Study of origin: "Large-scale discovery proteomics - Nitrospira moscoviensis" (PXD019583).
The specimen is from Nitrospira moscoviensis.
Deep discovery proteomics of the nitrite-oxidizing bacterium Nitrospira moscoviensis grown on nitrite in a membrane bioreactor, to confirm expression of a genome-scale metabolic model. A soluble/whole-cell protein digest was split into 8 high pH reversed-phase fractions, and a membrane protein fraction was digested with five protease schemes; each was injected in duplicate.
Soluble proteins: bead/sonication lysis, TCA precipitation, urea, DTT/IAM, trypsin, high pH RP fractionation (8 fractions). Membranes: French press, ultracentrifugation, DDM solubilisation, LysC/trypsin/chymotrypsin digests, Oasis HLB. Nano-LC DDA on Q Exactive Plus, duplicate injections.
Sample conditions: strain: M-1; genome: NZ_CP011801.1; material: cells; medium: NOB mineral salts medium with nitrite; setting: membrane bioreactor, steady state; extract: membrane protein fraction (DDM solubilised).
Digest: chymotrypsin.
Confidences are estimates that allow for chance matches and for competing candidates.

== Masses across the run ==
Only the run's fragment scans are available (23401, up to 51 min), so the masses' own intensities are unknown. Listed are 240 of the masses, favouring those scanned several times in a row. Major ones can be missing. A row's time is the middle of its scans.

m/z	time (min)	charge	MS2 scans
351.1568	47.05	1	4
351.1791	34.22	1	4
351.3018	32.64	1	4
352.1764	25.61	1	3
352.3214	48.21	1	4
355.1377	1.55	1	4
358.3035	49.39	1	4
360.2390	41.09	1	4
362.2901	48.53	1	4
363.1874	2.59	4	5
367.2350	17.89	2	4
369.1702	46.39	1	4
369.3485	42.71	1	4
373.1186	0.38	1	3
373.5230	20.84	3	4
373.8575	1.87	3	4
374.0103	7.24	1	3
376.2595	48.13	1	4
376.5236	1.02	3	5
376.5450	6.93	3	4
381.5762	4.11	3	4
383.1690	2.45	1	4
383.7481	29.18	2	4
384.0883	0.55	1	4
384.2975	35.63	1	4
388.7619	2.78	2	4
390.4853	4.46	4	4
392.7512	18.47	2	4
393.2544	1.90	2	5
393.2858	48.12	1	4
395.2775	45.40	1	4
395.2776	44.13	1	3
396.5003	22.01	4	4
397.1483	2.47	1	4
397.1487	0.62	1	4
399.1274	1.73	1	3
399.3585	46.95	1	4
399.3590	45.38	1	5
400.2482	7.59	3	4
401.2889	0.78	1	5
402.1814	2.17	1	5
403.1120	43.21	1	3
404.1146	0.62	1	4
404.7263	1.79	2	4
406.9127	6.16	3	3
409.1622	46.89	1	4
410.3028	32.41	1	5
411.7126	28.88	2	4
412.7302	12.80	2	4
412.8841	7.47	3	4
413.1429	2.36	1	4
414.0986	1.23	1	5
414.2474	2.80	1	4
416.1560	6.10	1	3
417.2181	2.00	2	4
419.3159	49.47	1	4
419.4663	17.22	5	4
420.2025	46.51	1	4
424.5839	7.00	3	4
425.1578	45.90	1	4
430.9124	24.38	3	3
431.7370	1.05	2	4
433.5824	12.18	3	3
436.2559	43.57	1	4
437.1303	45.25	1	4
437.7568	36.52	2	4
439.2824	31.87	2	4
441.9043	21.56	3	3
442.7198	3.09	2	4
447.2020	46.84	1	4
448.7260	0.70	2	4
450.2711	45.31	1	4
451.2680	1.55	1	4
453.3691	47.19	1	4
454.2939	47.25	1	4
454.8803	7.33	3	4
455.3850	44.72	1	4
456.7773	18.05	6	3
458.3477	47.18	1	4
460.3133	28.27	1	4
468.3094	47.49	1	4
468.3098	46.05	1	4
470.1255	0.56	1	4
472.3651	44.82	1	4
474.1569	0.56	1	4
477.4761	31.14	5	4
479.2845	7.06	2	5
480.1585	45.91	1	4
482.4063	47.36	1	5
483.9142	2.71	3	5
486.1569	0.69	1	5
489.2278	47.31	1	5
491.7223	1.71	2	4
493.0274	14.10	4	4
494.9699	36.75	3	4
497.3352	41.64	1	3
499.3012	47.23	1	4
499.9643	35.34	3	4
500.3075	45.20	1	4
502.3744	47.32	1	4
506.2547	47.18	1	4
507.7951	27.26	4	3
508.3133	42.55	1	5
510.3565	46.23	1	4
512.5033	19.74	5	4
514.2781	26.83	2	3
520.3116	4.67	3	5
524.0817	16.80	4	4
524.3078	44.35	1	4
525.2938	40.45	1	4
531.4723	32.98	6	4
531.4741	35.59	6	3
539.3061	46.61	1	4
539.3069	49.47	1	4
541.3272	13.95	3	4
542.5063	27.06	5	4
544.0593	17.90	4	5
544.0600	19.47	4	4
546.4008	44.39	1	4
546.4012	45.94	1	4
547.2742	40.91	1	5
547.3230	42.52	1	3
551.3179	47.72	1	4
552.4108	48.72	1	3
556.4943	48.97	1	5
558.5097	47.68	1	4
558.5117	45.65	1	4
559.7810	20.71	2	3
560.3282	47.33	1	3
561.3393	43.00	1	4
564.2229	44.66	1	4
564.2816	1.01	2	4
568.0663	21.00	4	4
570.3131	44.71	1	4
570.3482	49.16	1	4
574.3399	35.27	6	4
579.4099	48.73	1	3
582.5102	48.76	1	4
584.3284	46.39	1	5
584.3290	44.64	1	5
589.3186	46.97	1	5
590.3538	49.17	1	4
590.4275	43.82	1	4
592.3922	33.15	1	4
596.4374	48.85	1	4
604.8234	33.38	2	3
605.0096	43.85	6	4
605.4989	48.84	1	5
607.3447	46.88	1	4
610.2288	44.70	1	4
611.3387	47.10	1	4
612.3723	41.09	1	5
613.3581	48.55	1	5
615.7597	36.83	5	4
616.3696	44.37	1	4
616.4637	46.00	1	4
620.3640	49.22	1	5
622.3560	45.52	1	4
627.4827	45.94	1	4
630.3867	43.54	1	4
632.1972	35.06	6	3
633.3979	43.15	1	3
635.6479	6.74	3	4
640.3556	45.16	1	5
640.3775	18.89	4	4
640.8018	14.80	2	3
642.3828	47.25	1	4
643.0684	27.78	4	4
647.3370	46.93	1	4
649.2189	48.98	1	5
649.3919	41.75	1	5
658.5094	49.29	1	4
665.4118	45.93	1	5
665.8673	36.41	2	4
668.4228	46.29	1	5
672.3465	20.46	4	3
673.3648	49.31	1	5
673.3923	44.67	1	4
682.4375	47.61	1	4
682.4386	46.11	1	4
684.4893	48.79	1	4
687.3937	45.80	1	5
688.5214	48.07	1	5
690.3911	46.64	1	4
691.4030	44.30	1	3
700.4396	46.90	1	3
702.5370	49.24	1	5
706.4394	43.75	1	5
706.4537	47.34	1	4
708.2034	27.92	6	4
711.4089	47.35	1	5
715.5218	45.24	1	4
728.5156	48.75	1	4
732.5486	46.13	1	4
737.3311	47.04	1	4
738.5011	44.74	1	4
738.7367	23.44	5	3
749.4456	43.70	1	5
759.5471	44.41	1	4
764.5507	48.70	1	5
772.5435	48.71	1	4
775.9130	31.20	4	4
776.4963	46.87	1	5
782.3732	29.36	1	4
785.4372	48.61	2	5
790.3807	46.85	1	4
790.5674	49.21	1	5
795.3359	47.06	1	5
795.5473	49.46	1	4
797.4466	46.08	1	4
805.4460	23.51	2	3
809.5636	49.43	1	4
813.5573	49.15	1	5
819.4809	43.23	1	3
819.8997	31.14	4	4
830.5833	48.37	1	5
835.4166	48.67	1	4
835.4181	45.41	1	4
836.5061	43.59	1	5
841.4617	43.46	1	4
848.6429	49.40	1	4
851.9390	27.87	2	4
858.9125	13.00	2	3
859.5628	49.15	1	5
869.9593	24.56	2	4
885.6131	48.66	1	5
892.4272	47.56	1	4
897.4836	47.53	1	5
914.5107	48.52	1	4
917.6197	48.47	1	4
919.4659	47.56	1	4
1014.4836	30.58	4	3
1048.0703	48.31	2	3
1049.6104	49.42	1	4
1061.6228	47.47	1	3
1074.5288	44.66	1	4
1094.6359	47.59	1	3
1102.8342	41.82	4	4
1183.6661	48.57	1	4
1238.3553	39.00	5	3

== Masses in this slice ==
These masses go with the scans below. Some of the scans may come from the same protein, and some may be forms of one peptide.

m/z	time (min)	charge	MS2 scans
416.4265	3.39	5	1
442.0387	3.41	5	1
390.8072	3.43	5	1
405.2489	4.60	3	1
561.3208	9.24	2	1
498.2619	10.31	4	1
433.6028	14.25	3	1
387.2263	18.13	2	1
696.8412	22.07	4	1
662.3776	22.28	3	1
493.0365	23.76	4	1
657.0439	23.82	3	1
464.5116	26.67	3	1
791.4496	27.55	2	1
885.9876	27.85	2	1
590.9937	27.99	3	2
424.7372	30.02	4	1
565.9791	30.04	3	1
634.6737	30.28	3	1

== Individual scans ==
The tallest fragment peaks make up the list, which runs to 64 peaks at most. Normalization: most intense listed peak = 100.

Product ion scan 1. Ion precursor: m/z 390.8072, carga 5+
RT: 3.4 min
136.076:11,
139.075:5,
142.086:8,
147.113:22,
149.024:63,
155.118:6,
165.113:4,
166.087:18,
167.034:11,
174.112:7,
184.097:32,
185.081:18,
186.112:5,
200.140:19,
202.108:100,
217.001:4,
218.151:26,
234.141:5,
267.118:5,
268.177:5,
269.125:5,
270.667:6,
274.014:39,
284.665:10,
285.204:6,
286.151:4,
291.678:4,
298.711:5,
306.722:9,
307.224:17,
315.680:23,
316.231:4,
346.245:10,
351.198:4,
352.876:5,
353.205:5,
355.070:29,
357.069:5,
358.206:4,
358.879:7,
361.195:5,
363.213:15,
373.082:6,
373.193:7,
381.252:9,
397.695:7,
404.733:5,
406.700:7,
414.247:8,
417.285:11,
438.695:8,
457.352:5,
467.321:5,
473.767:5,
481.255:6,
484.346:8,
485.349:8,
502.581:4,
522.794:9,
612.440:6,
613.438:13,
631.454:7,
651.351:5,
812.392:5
Candidate: ERKAM[Oxidation]EDMRKGGGAAKAK
ID confidence: 0.70
Other contenders: ERKAMEDM[Oxidation]RKGGGAAKAK 0.20
Assigned peaks (top candidate):
* 218.151 = y2
* 147.113 = y1
* 200.140 = y2-H2O
* 417.285 = y4
* 346.245 = y3
* 438.695 = b7 2+
* 414.247 = b3
* 358.879 = y11 3+
* 812.392 = b7-CH4SO
* 234.141 = b4-H2O 2+
* 269.125 = b2-NH3
* 165.113 = y3-NH3 2+
* 286.151 = b2

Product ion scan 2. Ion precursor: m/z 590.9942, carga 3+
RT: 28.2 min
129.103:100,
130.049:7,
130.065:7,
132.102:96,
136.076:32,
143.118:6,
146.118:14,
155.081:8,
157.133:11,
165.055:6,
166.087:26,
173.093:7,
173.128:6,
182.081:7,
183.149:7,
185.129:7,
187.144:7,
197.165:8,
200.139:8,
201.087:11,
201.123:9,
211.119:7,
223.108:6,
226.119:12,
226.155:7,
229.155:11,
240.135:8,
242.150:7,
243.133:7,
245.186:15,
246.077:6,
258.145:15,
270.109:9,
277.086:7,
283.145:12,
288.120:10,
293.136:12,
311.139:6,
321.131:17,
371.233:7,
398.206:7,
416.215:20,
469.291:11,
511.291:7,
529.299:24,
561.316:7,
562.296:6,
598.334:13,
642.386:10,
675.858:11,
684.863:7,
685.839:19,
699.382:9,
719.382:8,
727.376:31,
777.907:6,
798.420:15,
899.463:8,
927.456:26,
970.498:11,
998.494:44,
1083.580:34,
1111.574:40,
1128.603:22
Candidate: ARLQEEAEAIKESALL
ID confidence: 0.99
Other contenders: none
Assigned peaks:
* 132.102 = y1
* 998.494 = b9
* 1111.574 = b10
* 1083.580 = a10
* 727.376 = b6
* 927.456 = b8
* 416.215 = internal-KESA
* 798.420 = b7
* 245.186 = y2
* 598.334 = b5
* 970.498 = a9
* 469.291 = b4
* 675.858 = b12-H2O 2+
* 288.120 = internal-ESA
* 642.386 = y6-H2O
* 699.382 = a6
* 270.109 = internal-ESA-H2O
* 899.463 = a8
* 211.119 = b2-NH3
* 371.233 = internal-IKE
* 684.863 = b12 2+

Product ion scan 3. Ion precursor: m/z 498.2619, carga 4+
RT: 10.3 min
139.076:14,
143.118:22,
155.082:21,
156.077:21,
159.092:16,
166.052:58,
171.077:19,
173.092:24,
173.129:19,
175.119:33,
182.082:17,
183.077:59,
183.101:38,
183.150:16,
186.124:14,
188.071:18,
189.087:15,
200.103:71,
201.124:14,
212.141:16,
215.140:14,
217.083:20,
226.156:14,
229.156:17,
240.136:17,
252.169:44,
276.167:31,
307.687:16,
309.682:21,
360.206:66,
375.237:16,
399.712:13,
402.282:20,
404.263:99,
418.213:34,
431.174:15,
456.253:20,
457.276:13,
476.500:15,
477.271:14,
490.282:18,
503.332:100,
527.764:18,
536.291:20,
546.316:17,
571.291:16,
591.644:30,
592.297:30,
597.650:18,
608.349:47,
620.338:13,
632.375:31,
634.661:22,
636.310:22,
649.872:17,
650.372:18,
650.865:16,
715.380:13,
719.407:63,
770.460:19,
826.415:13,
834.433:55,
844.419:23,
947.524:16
Candidate: AQEEKRTAELDSEVKRT
ID confidence: 0.99
Other contenders: none
Assigned peaks:
* 503.332 = y4
* 404.263 = y3
* 200.103 = b2
* 360.206 = y6 2+
* 719.407 = y6
* 183.077 = b2-NH3
* 834.433 = y7
* 252.169 = y4 2+
* 632.375 = y5
* 276.167 = y2
* 173.092 = internal-TA
* 636.310 = b11 2+
* 155.082 = internal-TA-H2O
* 217.083 = internal-SE
* 597.650 = y15 3+
* 307.687 = y5-H2O 2+
* 947.524 = y8
* 189.087 = internal-SE-CO
* 826.415 = b7-NH3

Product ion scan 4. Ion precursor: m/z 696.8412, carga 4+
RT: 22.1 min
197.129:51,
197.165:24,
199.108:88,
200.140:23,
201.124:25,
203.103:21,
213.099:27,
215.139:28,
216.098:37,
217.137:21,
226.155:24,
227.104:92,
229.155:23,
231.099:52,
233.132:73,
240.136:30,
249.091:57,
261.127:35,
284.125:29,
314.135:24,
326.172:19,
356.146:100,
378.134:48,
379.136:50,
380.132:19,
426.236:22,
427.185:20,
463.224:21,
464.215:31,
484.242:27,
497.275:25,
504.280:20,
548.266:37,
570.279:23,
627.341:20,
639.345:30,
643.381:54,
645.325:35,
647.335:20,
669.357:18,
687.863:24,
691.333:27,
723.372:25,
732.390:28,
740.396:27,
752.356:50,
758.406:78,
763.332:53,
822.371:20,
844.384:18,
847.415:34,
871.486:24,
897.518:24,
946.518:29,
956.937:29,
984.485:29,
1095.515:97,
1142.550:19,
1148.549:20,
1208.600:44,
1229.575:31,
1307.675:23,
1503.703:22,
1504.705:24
Candidate: AKTGESALLPEEAQESGTHDVERESL picked at isotope +1
ID confidence: 0.90
Other contenders: none
Assigned peaks:
* 356.146 = internal-PEE
* 758.406 = b8
* 1208.600 = b12-H2O
* 645.325 = b7
* 847.415 = y7
* 1229.575 = y11
* 956.937 = y17 2+
* 984.485 = y8
* 732.390 = y6
* 740.396 = b8-H2O
* 201.124 = y2-H2O
* 871.486 = b9
* 200.140 = b2
* 427.185 = internal-PEEA
* 504.280 = y4
* 1142.550 = y10

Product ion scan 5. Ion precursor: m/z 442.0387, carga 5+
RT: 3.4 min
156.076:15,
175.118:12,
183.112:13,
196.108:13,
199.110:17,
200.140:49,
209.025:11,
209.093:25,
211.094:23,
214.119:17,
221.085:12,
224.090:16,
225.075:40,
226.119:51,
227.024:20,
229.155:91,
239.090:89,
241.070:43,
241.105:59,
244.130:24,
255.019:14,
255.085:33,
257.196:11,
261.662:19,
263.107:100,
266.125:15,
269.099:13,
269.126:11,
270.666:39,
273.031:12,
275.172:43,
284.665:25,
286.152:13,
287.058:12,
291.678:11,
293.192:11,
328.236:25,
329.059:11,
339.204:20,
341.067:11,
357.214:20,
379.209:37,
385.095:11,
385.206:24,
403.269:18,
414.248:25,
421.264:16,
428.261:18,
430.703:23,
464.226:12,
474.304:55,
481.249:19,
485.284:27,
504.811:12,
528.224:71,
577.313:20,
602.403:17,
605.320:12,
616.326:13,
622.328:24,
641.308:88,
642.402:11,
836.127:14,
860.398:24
Candidate: ERKAMEDM[Oxidation]RKGGGAAKAKKQ
ID confidence: 0.90
Other contenders: none
Assigned peaks:
* 474.304 = y4
* 275.172 = y2
* 485.284 = b4
* 414.248 = b3
* 860.398 = b7
* 430.703 = b7 2+
* 403.269 = y3
* 602.403 = y5
* 616.326 = b5
* 286.152 = b2
* 293.192 = y5-NH3 2+
* 269.126 = b2-NH3

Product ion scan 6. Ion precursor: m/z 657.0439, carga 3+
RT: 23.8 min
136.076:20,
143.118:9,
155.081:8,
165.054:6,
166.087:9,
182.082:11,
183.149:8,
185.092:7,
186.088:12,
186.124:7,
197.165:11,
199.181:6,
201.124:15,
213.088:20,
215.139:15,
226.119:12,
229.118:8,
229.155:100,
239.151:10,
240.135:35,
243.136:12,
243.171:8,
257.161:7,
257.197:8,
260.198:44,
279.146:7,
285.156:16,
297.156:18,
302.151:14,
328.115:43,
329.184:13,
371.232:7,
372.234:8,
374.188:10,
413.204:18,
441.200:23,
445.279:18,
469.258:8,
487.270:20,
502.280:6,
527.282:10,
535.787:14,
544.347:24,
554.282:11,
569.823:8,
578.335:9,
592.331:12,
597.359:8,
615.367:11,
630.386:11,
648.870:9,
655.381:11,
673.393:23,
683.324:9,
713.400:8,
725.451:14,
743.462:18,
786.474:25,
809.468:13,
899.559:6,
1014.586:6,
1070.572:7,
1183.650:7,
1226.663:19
Candidate: KKMNKLPDDIIEVGQKL
ID confidence: 0.99
Other contenders: none
Assigned peaks:
* 260.198 = y2
* 328.115 = internal-PDD
* 786.474 = y7
* 544.347 = y5
* 441.200 = internal-LPDD
* 673.393 = y6
* 487.270 = internal-MNKL
* 1226.663 = y11
* 743.462 = b6
* 445.279 = y4
* 285.156 = internal-VGQ
* 535.787 = b9 2+
* 725.451 = b6-H2O
* 592.331 = b10 2+
* 655.381 = y6-H2O
* 554.282 = internal-PDDII
* 630.386 = b5
* 527.282 = b9-NH3 2+
* 374.188 = internal-KMN
* 683.324 = internal-PDDIIE
* 648.870 = b11 2+
* 257.197 = b2
* 243.171 = y2-NH3
* 372.234 = b6 2+
* 713.400 = b12 2+
* 371.232 = y3-NH3
* 1070.572 = b9
* 1183.650 = b10
* 1014.586 = y9
* 899.559 = y8
* 502.280 = b4

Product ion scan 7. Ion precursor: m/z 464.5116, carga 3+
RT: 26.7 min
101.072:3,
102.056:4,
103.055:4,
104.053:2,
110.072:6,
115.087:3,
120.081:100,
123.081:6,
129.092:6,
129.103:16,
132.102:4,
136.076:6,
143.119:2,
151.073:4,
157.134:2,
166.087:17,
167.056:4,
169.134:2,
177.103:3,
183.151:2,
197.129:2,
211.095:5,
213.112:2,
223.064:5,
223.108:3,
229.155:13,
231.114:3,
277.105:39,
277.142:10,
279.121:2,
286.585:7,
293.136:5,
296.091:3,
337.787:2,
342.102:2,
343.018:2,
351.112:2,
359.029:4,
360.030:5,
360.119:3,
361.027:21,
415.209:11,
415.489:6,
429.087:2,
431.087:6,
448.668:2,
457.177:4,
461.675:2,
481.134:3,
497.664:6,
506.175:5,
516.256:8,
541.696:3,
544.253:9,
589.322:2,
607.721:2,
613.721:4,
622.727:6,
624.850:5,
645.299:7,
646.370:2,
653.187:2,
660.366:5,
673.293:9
Candidate: unassigned

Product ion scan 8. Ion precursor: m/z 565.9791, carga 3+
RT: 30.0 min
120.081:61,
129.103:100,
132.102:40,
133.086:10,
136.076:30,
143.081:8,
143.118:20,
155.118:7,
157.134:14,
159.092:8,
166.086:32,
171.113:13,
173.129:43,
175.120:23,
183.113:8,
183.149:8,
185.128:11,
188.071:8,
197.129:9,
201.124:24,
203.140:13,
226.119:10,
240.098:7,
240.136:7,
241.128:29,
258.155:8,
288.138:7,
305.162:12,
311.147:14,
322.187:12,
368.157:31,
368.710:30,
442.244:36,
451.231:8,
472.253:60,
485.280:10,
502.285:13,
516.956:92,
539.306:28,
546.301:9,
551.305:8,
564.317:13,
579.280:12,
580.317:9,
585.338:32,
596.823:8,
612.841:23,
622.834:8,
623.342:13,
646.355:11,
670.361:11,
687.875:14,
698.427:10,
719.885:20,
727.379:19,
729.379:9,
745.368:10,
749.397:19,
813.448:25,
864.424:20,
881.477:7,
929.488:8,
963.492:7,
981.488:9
Candidate: TRVDILDRYIERF
ID confidence: 0.99
Other contenders: none
Assigned peaks:
* 120.081 = Imm-F
* 472.253 = b4
* 442.244 = y6 2+
* 585.338 = b5
* 166.086 = y1
* 136.076 = Imm-Y
* 241.128 = b2-NH3
* 813.448 = b7
* 612.841 = y9 2+
* 719.885 = y11 2+
* 727.379 = y5
* 687.875 = b11 2+
* 564.317 = y4
* 305.162 = y2-NH3
* 322.187 = y2
* 670.361 = y10 2+
* 698.427 = b6
* 485.280 = b8 2+
* 226.119 = y3 2+
* 981.488 = y7-NH3
* 546.301 = y4-H2O
* 451.231 = y3
* 258.155 = b2

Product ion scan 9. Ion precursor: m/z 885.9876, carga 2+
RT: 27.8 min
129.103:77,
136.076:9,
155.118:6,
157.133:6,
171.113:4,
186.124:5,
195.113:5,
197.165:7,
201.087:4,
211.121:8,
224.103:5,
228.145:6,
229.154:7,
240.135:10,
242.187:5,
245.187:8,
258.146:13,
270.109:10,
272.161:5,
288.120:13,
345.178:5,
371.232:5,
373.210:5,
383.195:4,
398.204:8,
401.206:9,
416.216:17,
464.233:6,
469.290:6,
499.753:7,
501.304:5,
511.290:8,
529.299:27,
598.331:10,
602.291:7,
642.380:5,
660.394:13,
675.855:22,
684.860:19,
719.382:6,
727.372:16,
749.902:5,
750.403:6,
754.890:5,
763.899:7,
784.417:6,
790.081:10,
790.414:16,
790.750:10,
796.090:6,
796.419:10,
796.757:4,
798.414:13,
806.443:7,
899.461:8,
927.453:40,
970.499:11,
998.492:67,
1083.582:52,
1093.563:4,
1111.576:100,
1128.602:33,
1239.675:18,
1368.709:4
The same neutral mass as scan 2, at another charge and at about the same time. Shared peaks include that scan's b5, b6, b7, b8, b9, b10, b12 2+ and y2.
Candidate: ARLQEEAEAIKESALL
ID confidence: 0.99
Other contenders: none
Assigned peaks:
* 1111.576 = b10
* 998.492 = b9
* 1083.582 = a10
* 927.453 = b8
* 675.855 = b12-H2O 2+
* 684.860 = b12 2+
* 1239.675 = b11
* 416.216 = internal-KESA
* 727.372 = b6
* 288.120 = internal-ESA
* 660.394 = y6
* 798.414 = b7
* 258.146 = internal-KE
* 970.499 = a9
* 270.109 = internal-ESA-H2O
* 598.331 = b5
* 240.135 = internal-KE-H2O
* 401.206 = internal-ESAL
* 245.187 = y2
* 211.121 = b2-NH3
* 899.461 = a8
* 499.753 = b9 2+
* 763.899 = b14 2+
* 464.233 = b8 2+
* 228.145 = b2
* 469.290 = b4
* 719.382 = b13-H2O 2+
* 371.232 = internal-IKE
* 754.890 = b14-H2O 2+
* 642.380 = y6-H2O
* 345.178 = internal-KES
* 272.161 = internal-SAL
* 242.187 = internal-IK
* 201.087 = internal-EA
* 1093.563 = b10-H2O
* 1368.709 = b12

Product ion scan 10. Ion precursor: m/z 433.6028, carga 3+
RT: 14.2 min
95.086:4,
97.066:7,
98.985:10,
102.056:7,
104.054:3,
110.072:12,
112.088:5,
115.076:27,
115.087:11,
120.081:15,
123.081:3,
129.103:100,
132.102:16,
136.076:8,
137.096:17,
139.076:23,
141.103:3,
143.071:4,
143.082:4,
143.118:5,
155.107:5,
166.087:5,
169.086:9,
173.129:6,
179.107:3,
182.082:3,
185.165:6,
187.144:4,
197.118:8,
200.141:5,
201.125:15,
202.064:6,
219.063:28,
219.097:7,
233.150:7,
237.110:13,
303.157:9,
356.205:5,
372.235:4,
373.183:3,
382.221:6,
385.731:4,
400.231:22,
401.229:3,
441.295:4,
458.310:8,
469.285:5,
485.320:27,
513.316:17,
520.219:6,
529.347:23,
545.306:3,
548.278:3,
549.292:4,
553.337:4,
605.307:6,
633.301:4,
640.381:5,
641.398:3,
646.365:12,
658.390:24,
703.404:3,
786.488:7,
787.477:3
Candidate: RAATIKEAGRLL
ID confidence: 0.99
Other contenders: none
Assigned peaks:
* 485.320 = a5
* 658.390 = y6
* 529.347 = y5
* 400.231 = b4
* 513.316 = b5
* 132.102 = y1
* 458.310 = y4
* 102.056 = Imm-E
* 786.488 = y7
* 382.221 = b4-H2O
* 640.381 = y6-H2O
* 112.088 = Imm-R-NH3
* 385.731 = b7 2+
* 372.235 = a4

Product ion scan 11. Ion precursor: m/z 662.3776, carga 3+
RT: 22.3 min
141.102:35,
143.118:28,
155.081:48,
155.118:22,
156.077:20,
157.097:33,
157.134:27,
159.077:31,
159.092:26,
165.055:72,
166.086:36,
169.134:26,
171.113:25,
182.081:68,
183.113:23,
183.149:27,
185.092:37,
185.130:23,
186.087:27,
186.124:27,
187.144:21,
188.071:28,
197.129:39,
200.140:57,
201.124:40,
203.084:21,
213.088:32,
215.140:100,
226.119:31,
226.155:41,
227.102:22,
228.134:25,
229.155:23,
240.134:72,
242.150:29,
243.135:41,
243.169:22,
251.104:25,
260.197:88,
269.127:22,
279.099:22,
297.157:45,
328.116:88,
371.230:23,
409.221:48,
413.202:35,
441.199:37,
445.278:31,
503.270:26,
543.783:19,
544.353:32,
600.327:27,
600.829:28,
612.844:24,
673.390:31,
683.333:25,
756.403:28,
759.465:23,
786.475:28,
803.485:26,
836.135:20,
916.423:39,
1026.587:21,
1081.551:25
Relative to scan 6, the neutral mass is about 16.00 Da heavier. Recurring here: that scan's y2, y4, y6 and y7. Moved by the same mass, divided by the ion's charge: that scan's b9 2+ to 543.783, b10 2+ to 600.327.
Candidate: KKM[Oxidation]NKLPDDIIEVGQKL
ID confidence: 0.90
Other contenders: none
Assigned peaks:
* 260.197 = y2
* 445.278 = y4
* 673.390 = y6
* 600.829 = b10 2+ 13C
* 786.475 = y7
* 600.327 = b10 2+
* 371.230 = y3-NH3
* 243.169 = y2-NH3
* 543.783 = b9 2+

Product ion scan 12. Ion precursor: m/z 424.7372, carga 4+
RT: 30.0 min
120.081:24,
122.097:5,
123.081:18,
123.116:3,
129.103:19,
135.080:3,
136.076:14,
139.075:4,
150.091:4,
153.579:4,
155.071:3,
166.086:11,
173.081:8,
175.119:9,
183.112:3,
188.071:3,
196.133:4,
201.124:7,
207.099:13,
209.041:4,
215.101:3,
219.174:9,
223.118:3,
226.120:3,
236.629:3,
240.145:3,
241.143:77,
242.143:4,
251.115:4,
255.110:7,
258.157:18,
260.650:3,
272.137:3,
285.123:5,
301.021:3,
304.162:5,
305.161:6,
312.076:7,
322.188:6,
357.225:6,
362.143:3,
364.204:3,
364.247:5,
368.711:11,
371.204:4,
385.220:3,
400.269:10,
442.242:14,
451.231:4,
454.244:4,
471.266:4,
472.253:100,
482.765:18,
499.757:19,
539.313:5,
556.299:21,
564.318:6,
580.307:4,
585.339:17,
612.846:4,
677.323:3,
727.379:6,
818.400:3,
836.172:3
Same neutral mass as scan 8, at another charge and at about the same time. Shared peaks include scan 8's y1, y2, y3, y3 2+, y4, y5, y6 2+ and y9 2+.
Candidate: TRVDILDRYIERF
ID confidence: 0.99
Other contenders: none
Assigned peaks:
* 472.253 = b4
* 120.081 = Imm-F
* 556.299 = y8 2+
* 499.757 = y7 2+
* 258.157 = b2
* 585.339 = b5
* 442.242 = y6 2+
* 136.076 = Imm-Y
* 166.086 = y1
* 357.225 = b3
* 322.188 = y2
* 727.379 = y5
* 305.161 = y2-NH3
* 564.318 = y4
* 371.204 = y8 3+
* 612.846 = y9 2+
* 454.244 = b4-H2O
* 451.231 = y3
* 272.137 = internal-DR
* 236.629 = b4 2+
* 226.120 = y3 2+
* 215.101 = internal-VD
* 385.220 = internal-LDR
* 240.145 = b2-H2O

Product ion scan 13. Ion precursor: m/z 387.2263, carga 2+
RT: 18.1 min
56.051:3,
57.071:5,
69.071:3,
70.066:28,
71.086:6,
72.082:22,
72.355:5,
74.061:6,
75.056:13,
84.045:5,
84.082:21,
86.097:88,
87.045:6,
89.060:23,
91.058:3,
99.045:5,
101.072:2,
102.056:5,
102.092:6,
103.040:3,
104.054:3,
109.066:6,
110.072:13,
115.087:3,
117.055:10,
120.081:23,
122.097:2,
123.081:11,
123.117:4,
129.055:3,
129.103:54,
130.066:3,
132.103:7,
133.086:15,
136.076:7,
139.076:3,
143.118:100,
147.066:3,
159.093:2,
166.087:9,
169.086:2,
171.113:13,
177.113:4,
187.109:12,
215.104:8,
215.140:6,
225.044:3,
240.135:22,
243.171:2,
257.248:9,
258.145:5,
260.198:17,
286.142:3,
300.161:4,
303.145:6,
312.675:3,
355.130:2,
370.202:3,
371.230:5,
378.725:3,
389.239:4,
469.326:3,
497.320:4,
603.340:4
Candidate: GIDVEKL
ID confidence: 0.85
Other contenders: none
Assigned peaks:
* 143.118 = a2
* 86.097 = Imm-L/I
* 72.082 = Imm-V
* 84.082 = Imm-K-NH3
* 260.198 = y2
* 171.113 = b2
* 132.103 = y1
* 102.056 = Imm-E
* 84.045 = Imm-E-H2O
* 371.230 = y3-H2O
* 258.145 = a3
* 389.239 = y3
* 603.340 = y5
* 312.675 = b6-H2O 2+
* 286.142 = b3
* 243.171 = y2-NH3

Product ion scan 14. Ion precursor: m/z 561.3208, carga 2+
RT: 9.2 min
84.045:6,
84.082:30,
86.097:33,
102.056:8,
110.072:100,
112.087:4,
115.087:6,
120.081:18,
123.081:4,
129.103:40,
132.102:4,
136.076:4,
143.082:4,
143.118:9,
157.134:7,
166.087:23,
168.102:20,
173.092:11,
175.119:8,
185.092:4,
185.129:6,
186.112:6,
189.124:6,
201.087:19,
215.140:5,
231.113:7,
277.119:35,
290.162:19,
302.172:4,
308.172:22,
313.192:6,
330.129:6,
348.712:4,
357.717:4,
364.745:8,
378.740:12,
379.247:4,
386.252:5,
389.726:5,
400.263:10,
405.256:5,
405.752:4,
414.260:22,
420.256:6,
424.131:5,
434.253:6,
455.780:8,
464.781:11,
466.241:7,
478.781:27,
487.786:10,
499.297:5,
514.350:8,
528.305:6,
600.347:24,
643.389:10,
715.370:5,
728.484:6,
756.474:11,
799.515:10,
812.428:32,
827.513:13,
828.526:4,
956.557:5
Candidate: RTKKELAEF
ID confidence: 0.99
Other contenders: none
Assigned peaks:
* 277.119 = y2-H2O
* 86.097 = Imm-L/I
* 84.082 = Imm-K-NH3
* 478.781 = b8 2+
* 166.087 = y1
* 414.260 = b7 2+
* 120.081 = Imm-F
* 827.513 = b7
* 378.740 = b6 2+
* 756.474 = b6
* 799.515 = a7
* 643.389 = b5
* 102.056 = Imm-E
* 514.350 = b4
* 84.045 = Imm-E-H2O
* 313.192 = b5-H2O 2+
* 728.484 = a6
* 405.256 = b7-H2O 2+
* 386.252 = b3
* 956.557 = b8
* 112.087 = Imm-R-NH3

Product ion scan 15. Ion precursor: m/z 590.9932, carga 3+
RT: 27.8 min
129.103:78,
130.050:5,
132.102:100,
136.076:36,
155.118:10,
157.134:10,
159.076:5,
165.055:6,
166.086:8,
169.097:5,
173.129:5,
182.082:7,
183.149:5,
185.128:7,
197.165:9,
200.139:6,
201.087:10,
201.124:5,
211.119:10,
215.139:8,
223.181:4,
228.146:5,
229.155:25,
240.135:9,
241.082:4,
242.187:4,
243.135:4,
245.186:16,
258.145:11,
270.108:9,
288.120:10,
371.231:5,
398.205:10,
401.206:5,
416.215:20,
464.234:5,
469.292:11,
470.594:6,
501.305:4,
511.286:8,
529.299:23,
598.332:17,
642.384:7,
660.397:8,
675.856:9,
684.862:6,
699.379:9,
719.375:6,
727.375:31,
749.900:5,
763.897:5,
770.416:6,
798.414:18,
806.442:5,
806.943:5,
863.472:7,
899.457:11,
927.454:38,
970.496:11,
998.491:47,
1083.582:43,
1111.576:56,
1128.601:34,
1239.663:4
The same neutral mass as scan 9, at another charge and at about the same time. Shared peaks include scan 9's b8 2+, b9, b10, b11, b12 2+, b14 2+, y2 and y6.
Candidate: ARLQEEAEAIKESALL
ID confidence: 0.99
Other contenders: none
Assigned peaks:
* 132.102 = y1
* 1111.576 = b10
* 998.491 = b9
* 1083.582 = a10
* 927.454 = b8
* 727.375 = b6
* 416.215 = internal-KESA
* 798.414 = b7
* 598.332 = b5
* 245.186 = y2
* 469.292 = b4
* 258.145 = internal-KE
* 970.496 = a9
* 899.457 = a8
* 201.087 = internal-EA
* 288.120 = internal-ESA
* 157.134 = internal-AI-CO
* 211.119 = b2-NH3
* 240.135 = internal-KE-H2O
* 270.108 = internal-ESA-H2O
* 675.856 = b12-H2O 2+
* 699.379 = a6
* 660.397 = y6
* 642.384 = y6-H2O
* 185.128 = internal-AI
* 684.862 = b12 2+
* 770.416 = a7
* 719.375 = b13-H2O 2+
* 228.146 = b2
* 401.206 = internal-ESAL
* 159.076 = internal-SA
* 464.234 = b8 2+
* 371.231 = internal-IKE
* 763.897 = b14 2+
* 1239.663 = b11
* 242.187 = internal-IK

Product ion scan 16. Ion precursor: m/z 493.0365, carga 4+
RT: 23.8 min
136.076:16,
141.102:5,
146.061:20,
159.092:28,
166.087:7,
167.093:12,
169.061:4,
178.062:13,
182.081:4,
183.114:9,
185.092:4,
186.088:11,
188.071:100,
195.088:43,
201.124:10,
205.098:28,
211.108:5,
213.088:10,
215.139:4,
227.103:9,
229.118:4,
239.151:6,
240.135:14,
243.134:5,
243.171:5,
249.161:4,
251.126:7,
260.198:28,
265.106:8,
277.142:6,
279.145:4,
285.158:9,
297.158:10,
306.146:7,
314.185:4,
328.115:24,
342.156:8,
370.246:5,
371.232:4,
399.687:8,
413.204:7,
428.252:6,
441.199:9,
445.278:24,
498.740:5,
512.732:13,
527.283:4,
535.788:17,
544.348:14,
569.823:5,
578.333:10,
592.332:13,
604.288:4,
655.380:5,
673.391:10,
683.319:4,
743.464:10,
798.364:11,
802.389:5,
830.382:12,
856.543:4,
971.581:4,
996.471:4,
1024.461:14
The same neutral mass as scan 6, at another charge and at about the same time. Recurring here: that scan's b6, b9 2+, b10 2+, y2, y4, y5 and y6.
Candidate: KKMNKLPDDIIEVGQKL
ID confidence: 0.90
Other contenders: none
Assigned peaks:
* 260.198 = y2
* 445.278 = y4
* 328.115 = internal-PDD
* 535.788 = b9 2+
* 544.348 = y5
* 592.332 = b10 2+
* 743.464 = b6
* 673.391 = y6
* 441.199 = internal-LPDD
* 285.158 = internal-VGQ
* 428.252 = y4-NH3
* 243.171 = y2-NH3
* 655.380 = y6-H2O
* 243.134 = b4-NH3 2+
* 370.246 = y3-H2O
* 371.232 = y3-NH3
* 314.185 = internal-GQK

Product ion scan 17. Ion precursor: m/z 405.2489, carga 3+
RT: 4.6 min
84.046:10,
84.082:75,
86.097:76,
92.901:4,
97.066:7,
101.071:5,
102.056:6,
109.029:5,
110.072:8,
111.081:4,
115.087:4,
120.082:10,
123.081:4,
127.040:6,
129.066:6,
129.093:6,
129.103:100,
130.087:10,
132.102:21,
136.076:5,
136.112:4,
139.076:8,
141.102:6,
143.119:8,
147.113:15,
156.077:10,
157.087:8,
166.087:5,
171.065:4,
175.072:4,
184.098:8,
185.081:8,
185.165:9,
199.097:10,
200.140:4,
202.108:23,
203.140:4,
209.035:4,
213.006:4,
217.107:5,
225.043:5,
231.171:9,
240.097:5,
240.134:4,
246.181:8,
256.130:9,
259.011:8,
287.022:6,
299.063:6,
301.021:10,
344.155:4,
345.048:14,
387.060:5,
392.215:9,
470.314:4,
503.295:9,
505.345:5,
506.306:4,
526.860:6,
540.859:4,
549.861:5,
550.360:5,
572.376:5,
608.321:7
Candidate: unknown

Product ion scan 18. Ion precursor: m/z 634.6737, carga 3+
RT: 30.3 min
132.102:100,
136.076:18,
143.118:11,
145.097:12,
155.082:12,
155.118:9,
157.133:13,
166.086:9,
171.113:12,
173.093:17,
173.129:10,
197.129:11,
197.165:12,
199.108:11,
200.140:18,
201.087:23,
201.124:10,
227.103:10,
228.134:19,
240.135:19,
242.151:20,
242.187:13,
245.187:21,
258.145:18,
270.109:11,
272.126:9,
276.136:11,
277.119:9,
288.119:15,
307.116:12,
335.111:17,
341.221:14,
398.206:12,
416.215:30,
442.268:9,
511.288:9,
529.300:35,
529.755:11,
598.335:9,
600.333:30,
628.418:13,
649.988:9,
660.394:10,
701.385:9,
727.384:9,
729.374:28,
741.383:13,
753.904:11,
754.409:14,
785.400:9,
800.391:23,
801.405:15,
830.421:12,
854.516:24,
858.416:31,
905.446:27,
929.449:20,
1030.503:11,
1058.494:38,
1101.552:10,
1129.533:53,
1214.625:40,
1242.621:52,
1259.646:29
Compared with scan 2, the neutral mass is about 131.04 Da heavier. The peaks in common include scan 2's y1 and y2. Shifted by that mass: that scan's b4 to 600.333 (b5 here), b5 to 729.374 (b6 here), b6 to 858.416 (b7 here), b7 to 929.449 (b8 here), b8 to 1058.494 (b9 here).
Candidate: MARLQEEAEAIKESALL
ID confidence: 0.99
Other contenders: none
Assigned peaks:
* 132.102 = y1
* 1129.533 = b10
* 1242.621 = b11
* 1214.625 = a11
* 1058.494 = b9
* 858.416 = b7
* 600.333 = b5
* 416.215 = internal-KESA
* 729.374 = b6
* 245.187 = y2
* 929.449 = b8
* 288.119 = internal-ESA
* 741.383 = b13-H2O 2+
* 830.421 = a7
* 529.755 = b9 2+
* 1030.503 = a9
* 270.109 = internal-ESA-H2O
* 660.394 = y6
* 442.268 = internal-EAIK
* 272.126 = internal-AEA

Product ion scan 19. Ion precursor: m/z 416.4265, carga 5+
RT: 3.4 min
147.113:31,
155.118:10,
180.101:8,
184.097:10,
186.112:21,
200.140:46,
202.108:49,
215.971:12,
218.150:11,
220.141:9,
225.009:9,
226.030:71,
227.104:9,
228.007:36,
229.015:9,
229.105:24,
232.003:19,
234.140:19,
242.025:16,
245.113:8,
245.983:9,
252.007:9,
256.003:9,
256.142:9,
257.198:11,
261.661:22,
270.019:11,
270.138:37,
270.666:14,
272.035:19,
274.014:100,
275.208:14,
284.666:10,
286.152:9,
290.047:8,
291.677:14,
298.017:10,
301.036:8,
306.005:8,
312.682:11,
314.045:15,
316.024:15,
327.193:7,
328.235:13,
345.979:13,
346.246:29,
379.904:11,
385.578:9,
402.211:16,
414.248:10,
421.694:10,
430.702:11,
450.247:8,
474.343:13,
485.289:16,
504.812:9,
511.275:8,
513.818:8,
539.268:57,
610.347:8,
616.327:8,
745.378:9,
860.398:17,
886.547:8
Compared with scan 5, the neutral mass is about 128.06 Da lighter. Shared peaks include scan 5's b2, b3, b4, b5, b7 and b7 2+. Shifted by that mass: that scan's y2 to 147.113 (y1 here), y3 to 275.208 (y2 here), y4 to 346.246 (y3 here), y5 to 474.343 (y4 here).
Candidate: ERKAMEDM[Oxidation]RKGGGAAKAKK
ID confidence: 0.99
Other contenders: none
Assigned peaks:
* 147.113 = y1
* 346.246 = y3
* 234.140 = b4-H2O 2+
* 860.398 = b7
* 485.289 = b4
* 275.208 = y2
* 328.235 = y3-H2O
* 474.343 = y4
* 257.198 = y2-H2O
* 430.702 = b7 2+
* 414.248 = b3
* 421.694 = b7-H2O 2+
* 286.152 = b2
* 745.378 = b6
* 616.327 = b5

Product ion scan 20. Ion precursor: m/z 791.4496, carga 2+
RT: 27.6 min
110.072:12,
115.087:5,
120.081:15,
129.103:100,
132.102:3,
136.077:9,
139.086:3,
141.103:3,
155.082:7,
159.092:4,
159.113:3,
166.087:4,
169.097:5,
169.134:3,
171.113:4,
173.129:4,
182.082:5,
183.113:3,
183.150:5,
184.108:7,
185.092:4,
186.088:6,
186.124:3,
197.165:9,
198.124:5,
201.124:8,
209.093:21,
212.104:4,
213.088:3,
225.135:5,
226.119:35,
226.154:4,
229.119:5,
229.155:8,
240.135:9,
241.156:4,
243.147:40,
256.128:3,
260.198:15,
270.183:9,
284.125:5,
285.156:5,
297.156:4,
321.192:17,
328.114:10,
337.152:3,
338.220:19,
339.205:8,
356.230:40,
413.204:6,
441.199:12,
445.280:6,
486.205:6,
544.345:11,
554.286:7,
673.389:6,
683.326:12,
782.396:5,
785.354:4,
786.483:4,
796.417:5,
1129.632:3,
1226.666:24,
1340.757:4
Against scan 6, this peptide measures about 387.23 Da lighter. The peaks in common include scan 6's y2, y4, y5, y6, y7 and y11. Shifted by that mass: that scan's b6 to 356.230 (b3 here), b10 to 796.417 (b7 here).
Candidate: NKLPDDIIEVGQKL
ID confidence: 0.99
Other contenders: none
Assigned peaks:
* 243.147 = b2
* 356.230 = b3
* 226.119 = b2-NH3
* 1226.666 = y11
* 338.220 = b3-H2O
* 260.198 = y2
* 441.199 = internal-LPDD
* 683.326 = b6
* 544.345 = y5
* 328.114 = internal-PDD
* 339.205 = b3-NH3
* 554.286 = internal-PDDII
* 445.280 = y4
* 673.389 = y6
* 225.135 = b2-H2O
* 796.417 = b7
* 285.156 = internal-VGQ
* 786.483 = y7
* 132.102 = y1
* 1129.632 = y10

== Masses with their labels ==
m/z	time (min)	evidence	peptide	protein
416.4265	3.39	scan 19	ERKAMEDM[Oxidation]RKGGGAAKAKK	LysM domain-containing protein (A0A0K2GCW8)
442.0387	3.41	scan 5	ERKAMEDM[Oxidation]RKGGGAAKAKKQ	LysM domain-containing protein (A0A0K2GCW8)
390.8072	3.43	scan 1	ERKAM[Oxidation]EDMRKGGGAAKAK (site uncertain)	LysM domain-containing protein (A0A0K2GCW8)
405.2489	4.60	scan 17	unassigned	-
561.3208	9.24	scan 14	RTKKELAEF	LysM domain-containing protein (A0A0K2GCW8)
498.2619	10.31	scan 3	AQEEKRTAELDSEVKRT	LysM domain-containing protein (A0A0K2GCW8)
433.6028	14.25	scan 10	RAATIKEAGRLL	CBS domain-containing protein (A0A0K2G9R5)
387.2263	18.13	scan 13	GIDVEKL	LysM domain-containing protein (A0A0K2GCW8)
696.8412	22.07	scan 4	AKTGESALLPEEAQESGTHDVERESL picked at isotope +1	CBS domain-containing protein (A0A0K2G9R5)
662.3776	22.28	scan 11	KKM[Oxidation]NKLPDDIIEVGQKL	LysM domain-containing protein (A0A0K2GCW8)
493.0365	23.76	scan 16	KKMNKLPDDIIEVGQKL	LysM domain-containing protein (A0A0K2GCW8)
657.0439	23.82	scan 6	KKMNKLPDDIIEVGQKL	LysM domain-containing protein (A0A0K2GCW8)
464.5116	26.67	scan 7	unassigned	-
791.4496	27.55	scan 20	NKLPDDIIEVGQKL	LysM domain-containing protein (A0A0K2GCW8)
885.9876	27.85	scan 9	ARLQEEAEAIKESALL	LysM domain-containing protein (A0A0K2GCW8)
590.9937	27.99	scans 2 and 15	ARLQEEAEAIKESALL	LysM domain-containing protein (A0A0K2GCW8)
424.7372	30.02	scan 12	TRVDILDRYIERF	CBS domain-containing protein (A0A0K2G9R5)
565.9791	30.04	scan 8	TRVDILDRYIERF	CBS domain-containing protein (A0A0K2G9R5)
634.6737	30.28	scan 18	MARLQEEAEAIKESALL	LysM domain-containing protein (A0A0K2GCW8)

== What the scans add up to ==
- Scans 1, 2, 3, 5, 6, 9, 11, 13, 14, 15, 16, 18, 19 and 20: 10 peptides of LysM domain-containing protein (NITMOv2_2298, A0A0K2GCW8). These scans cover residues 54-77, 95-131 and 190-213 of its 218 residues.
- Scans 4, 8, 10 and 12: 3 peptides of CBS domain-containing protein (NITMOv2_1283, A0A0K2G9R5). These scans cover residues 38-50, 98-123 and 174-185 of its 283 residues.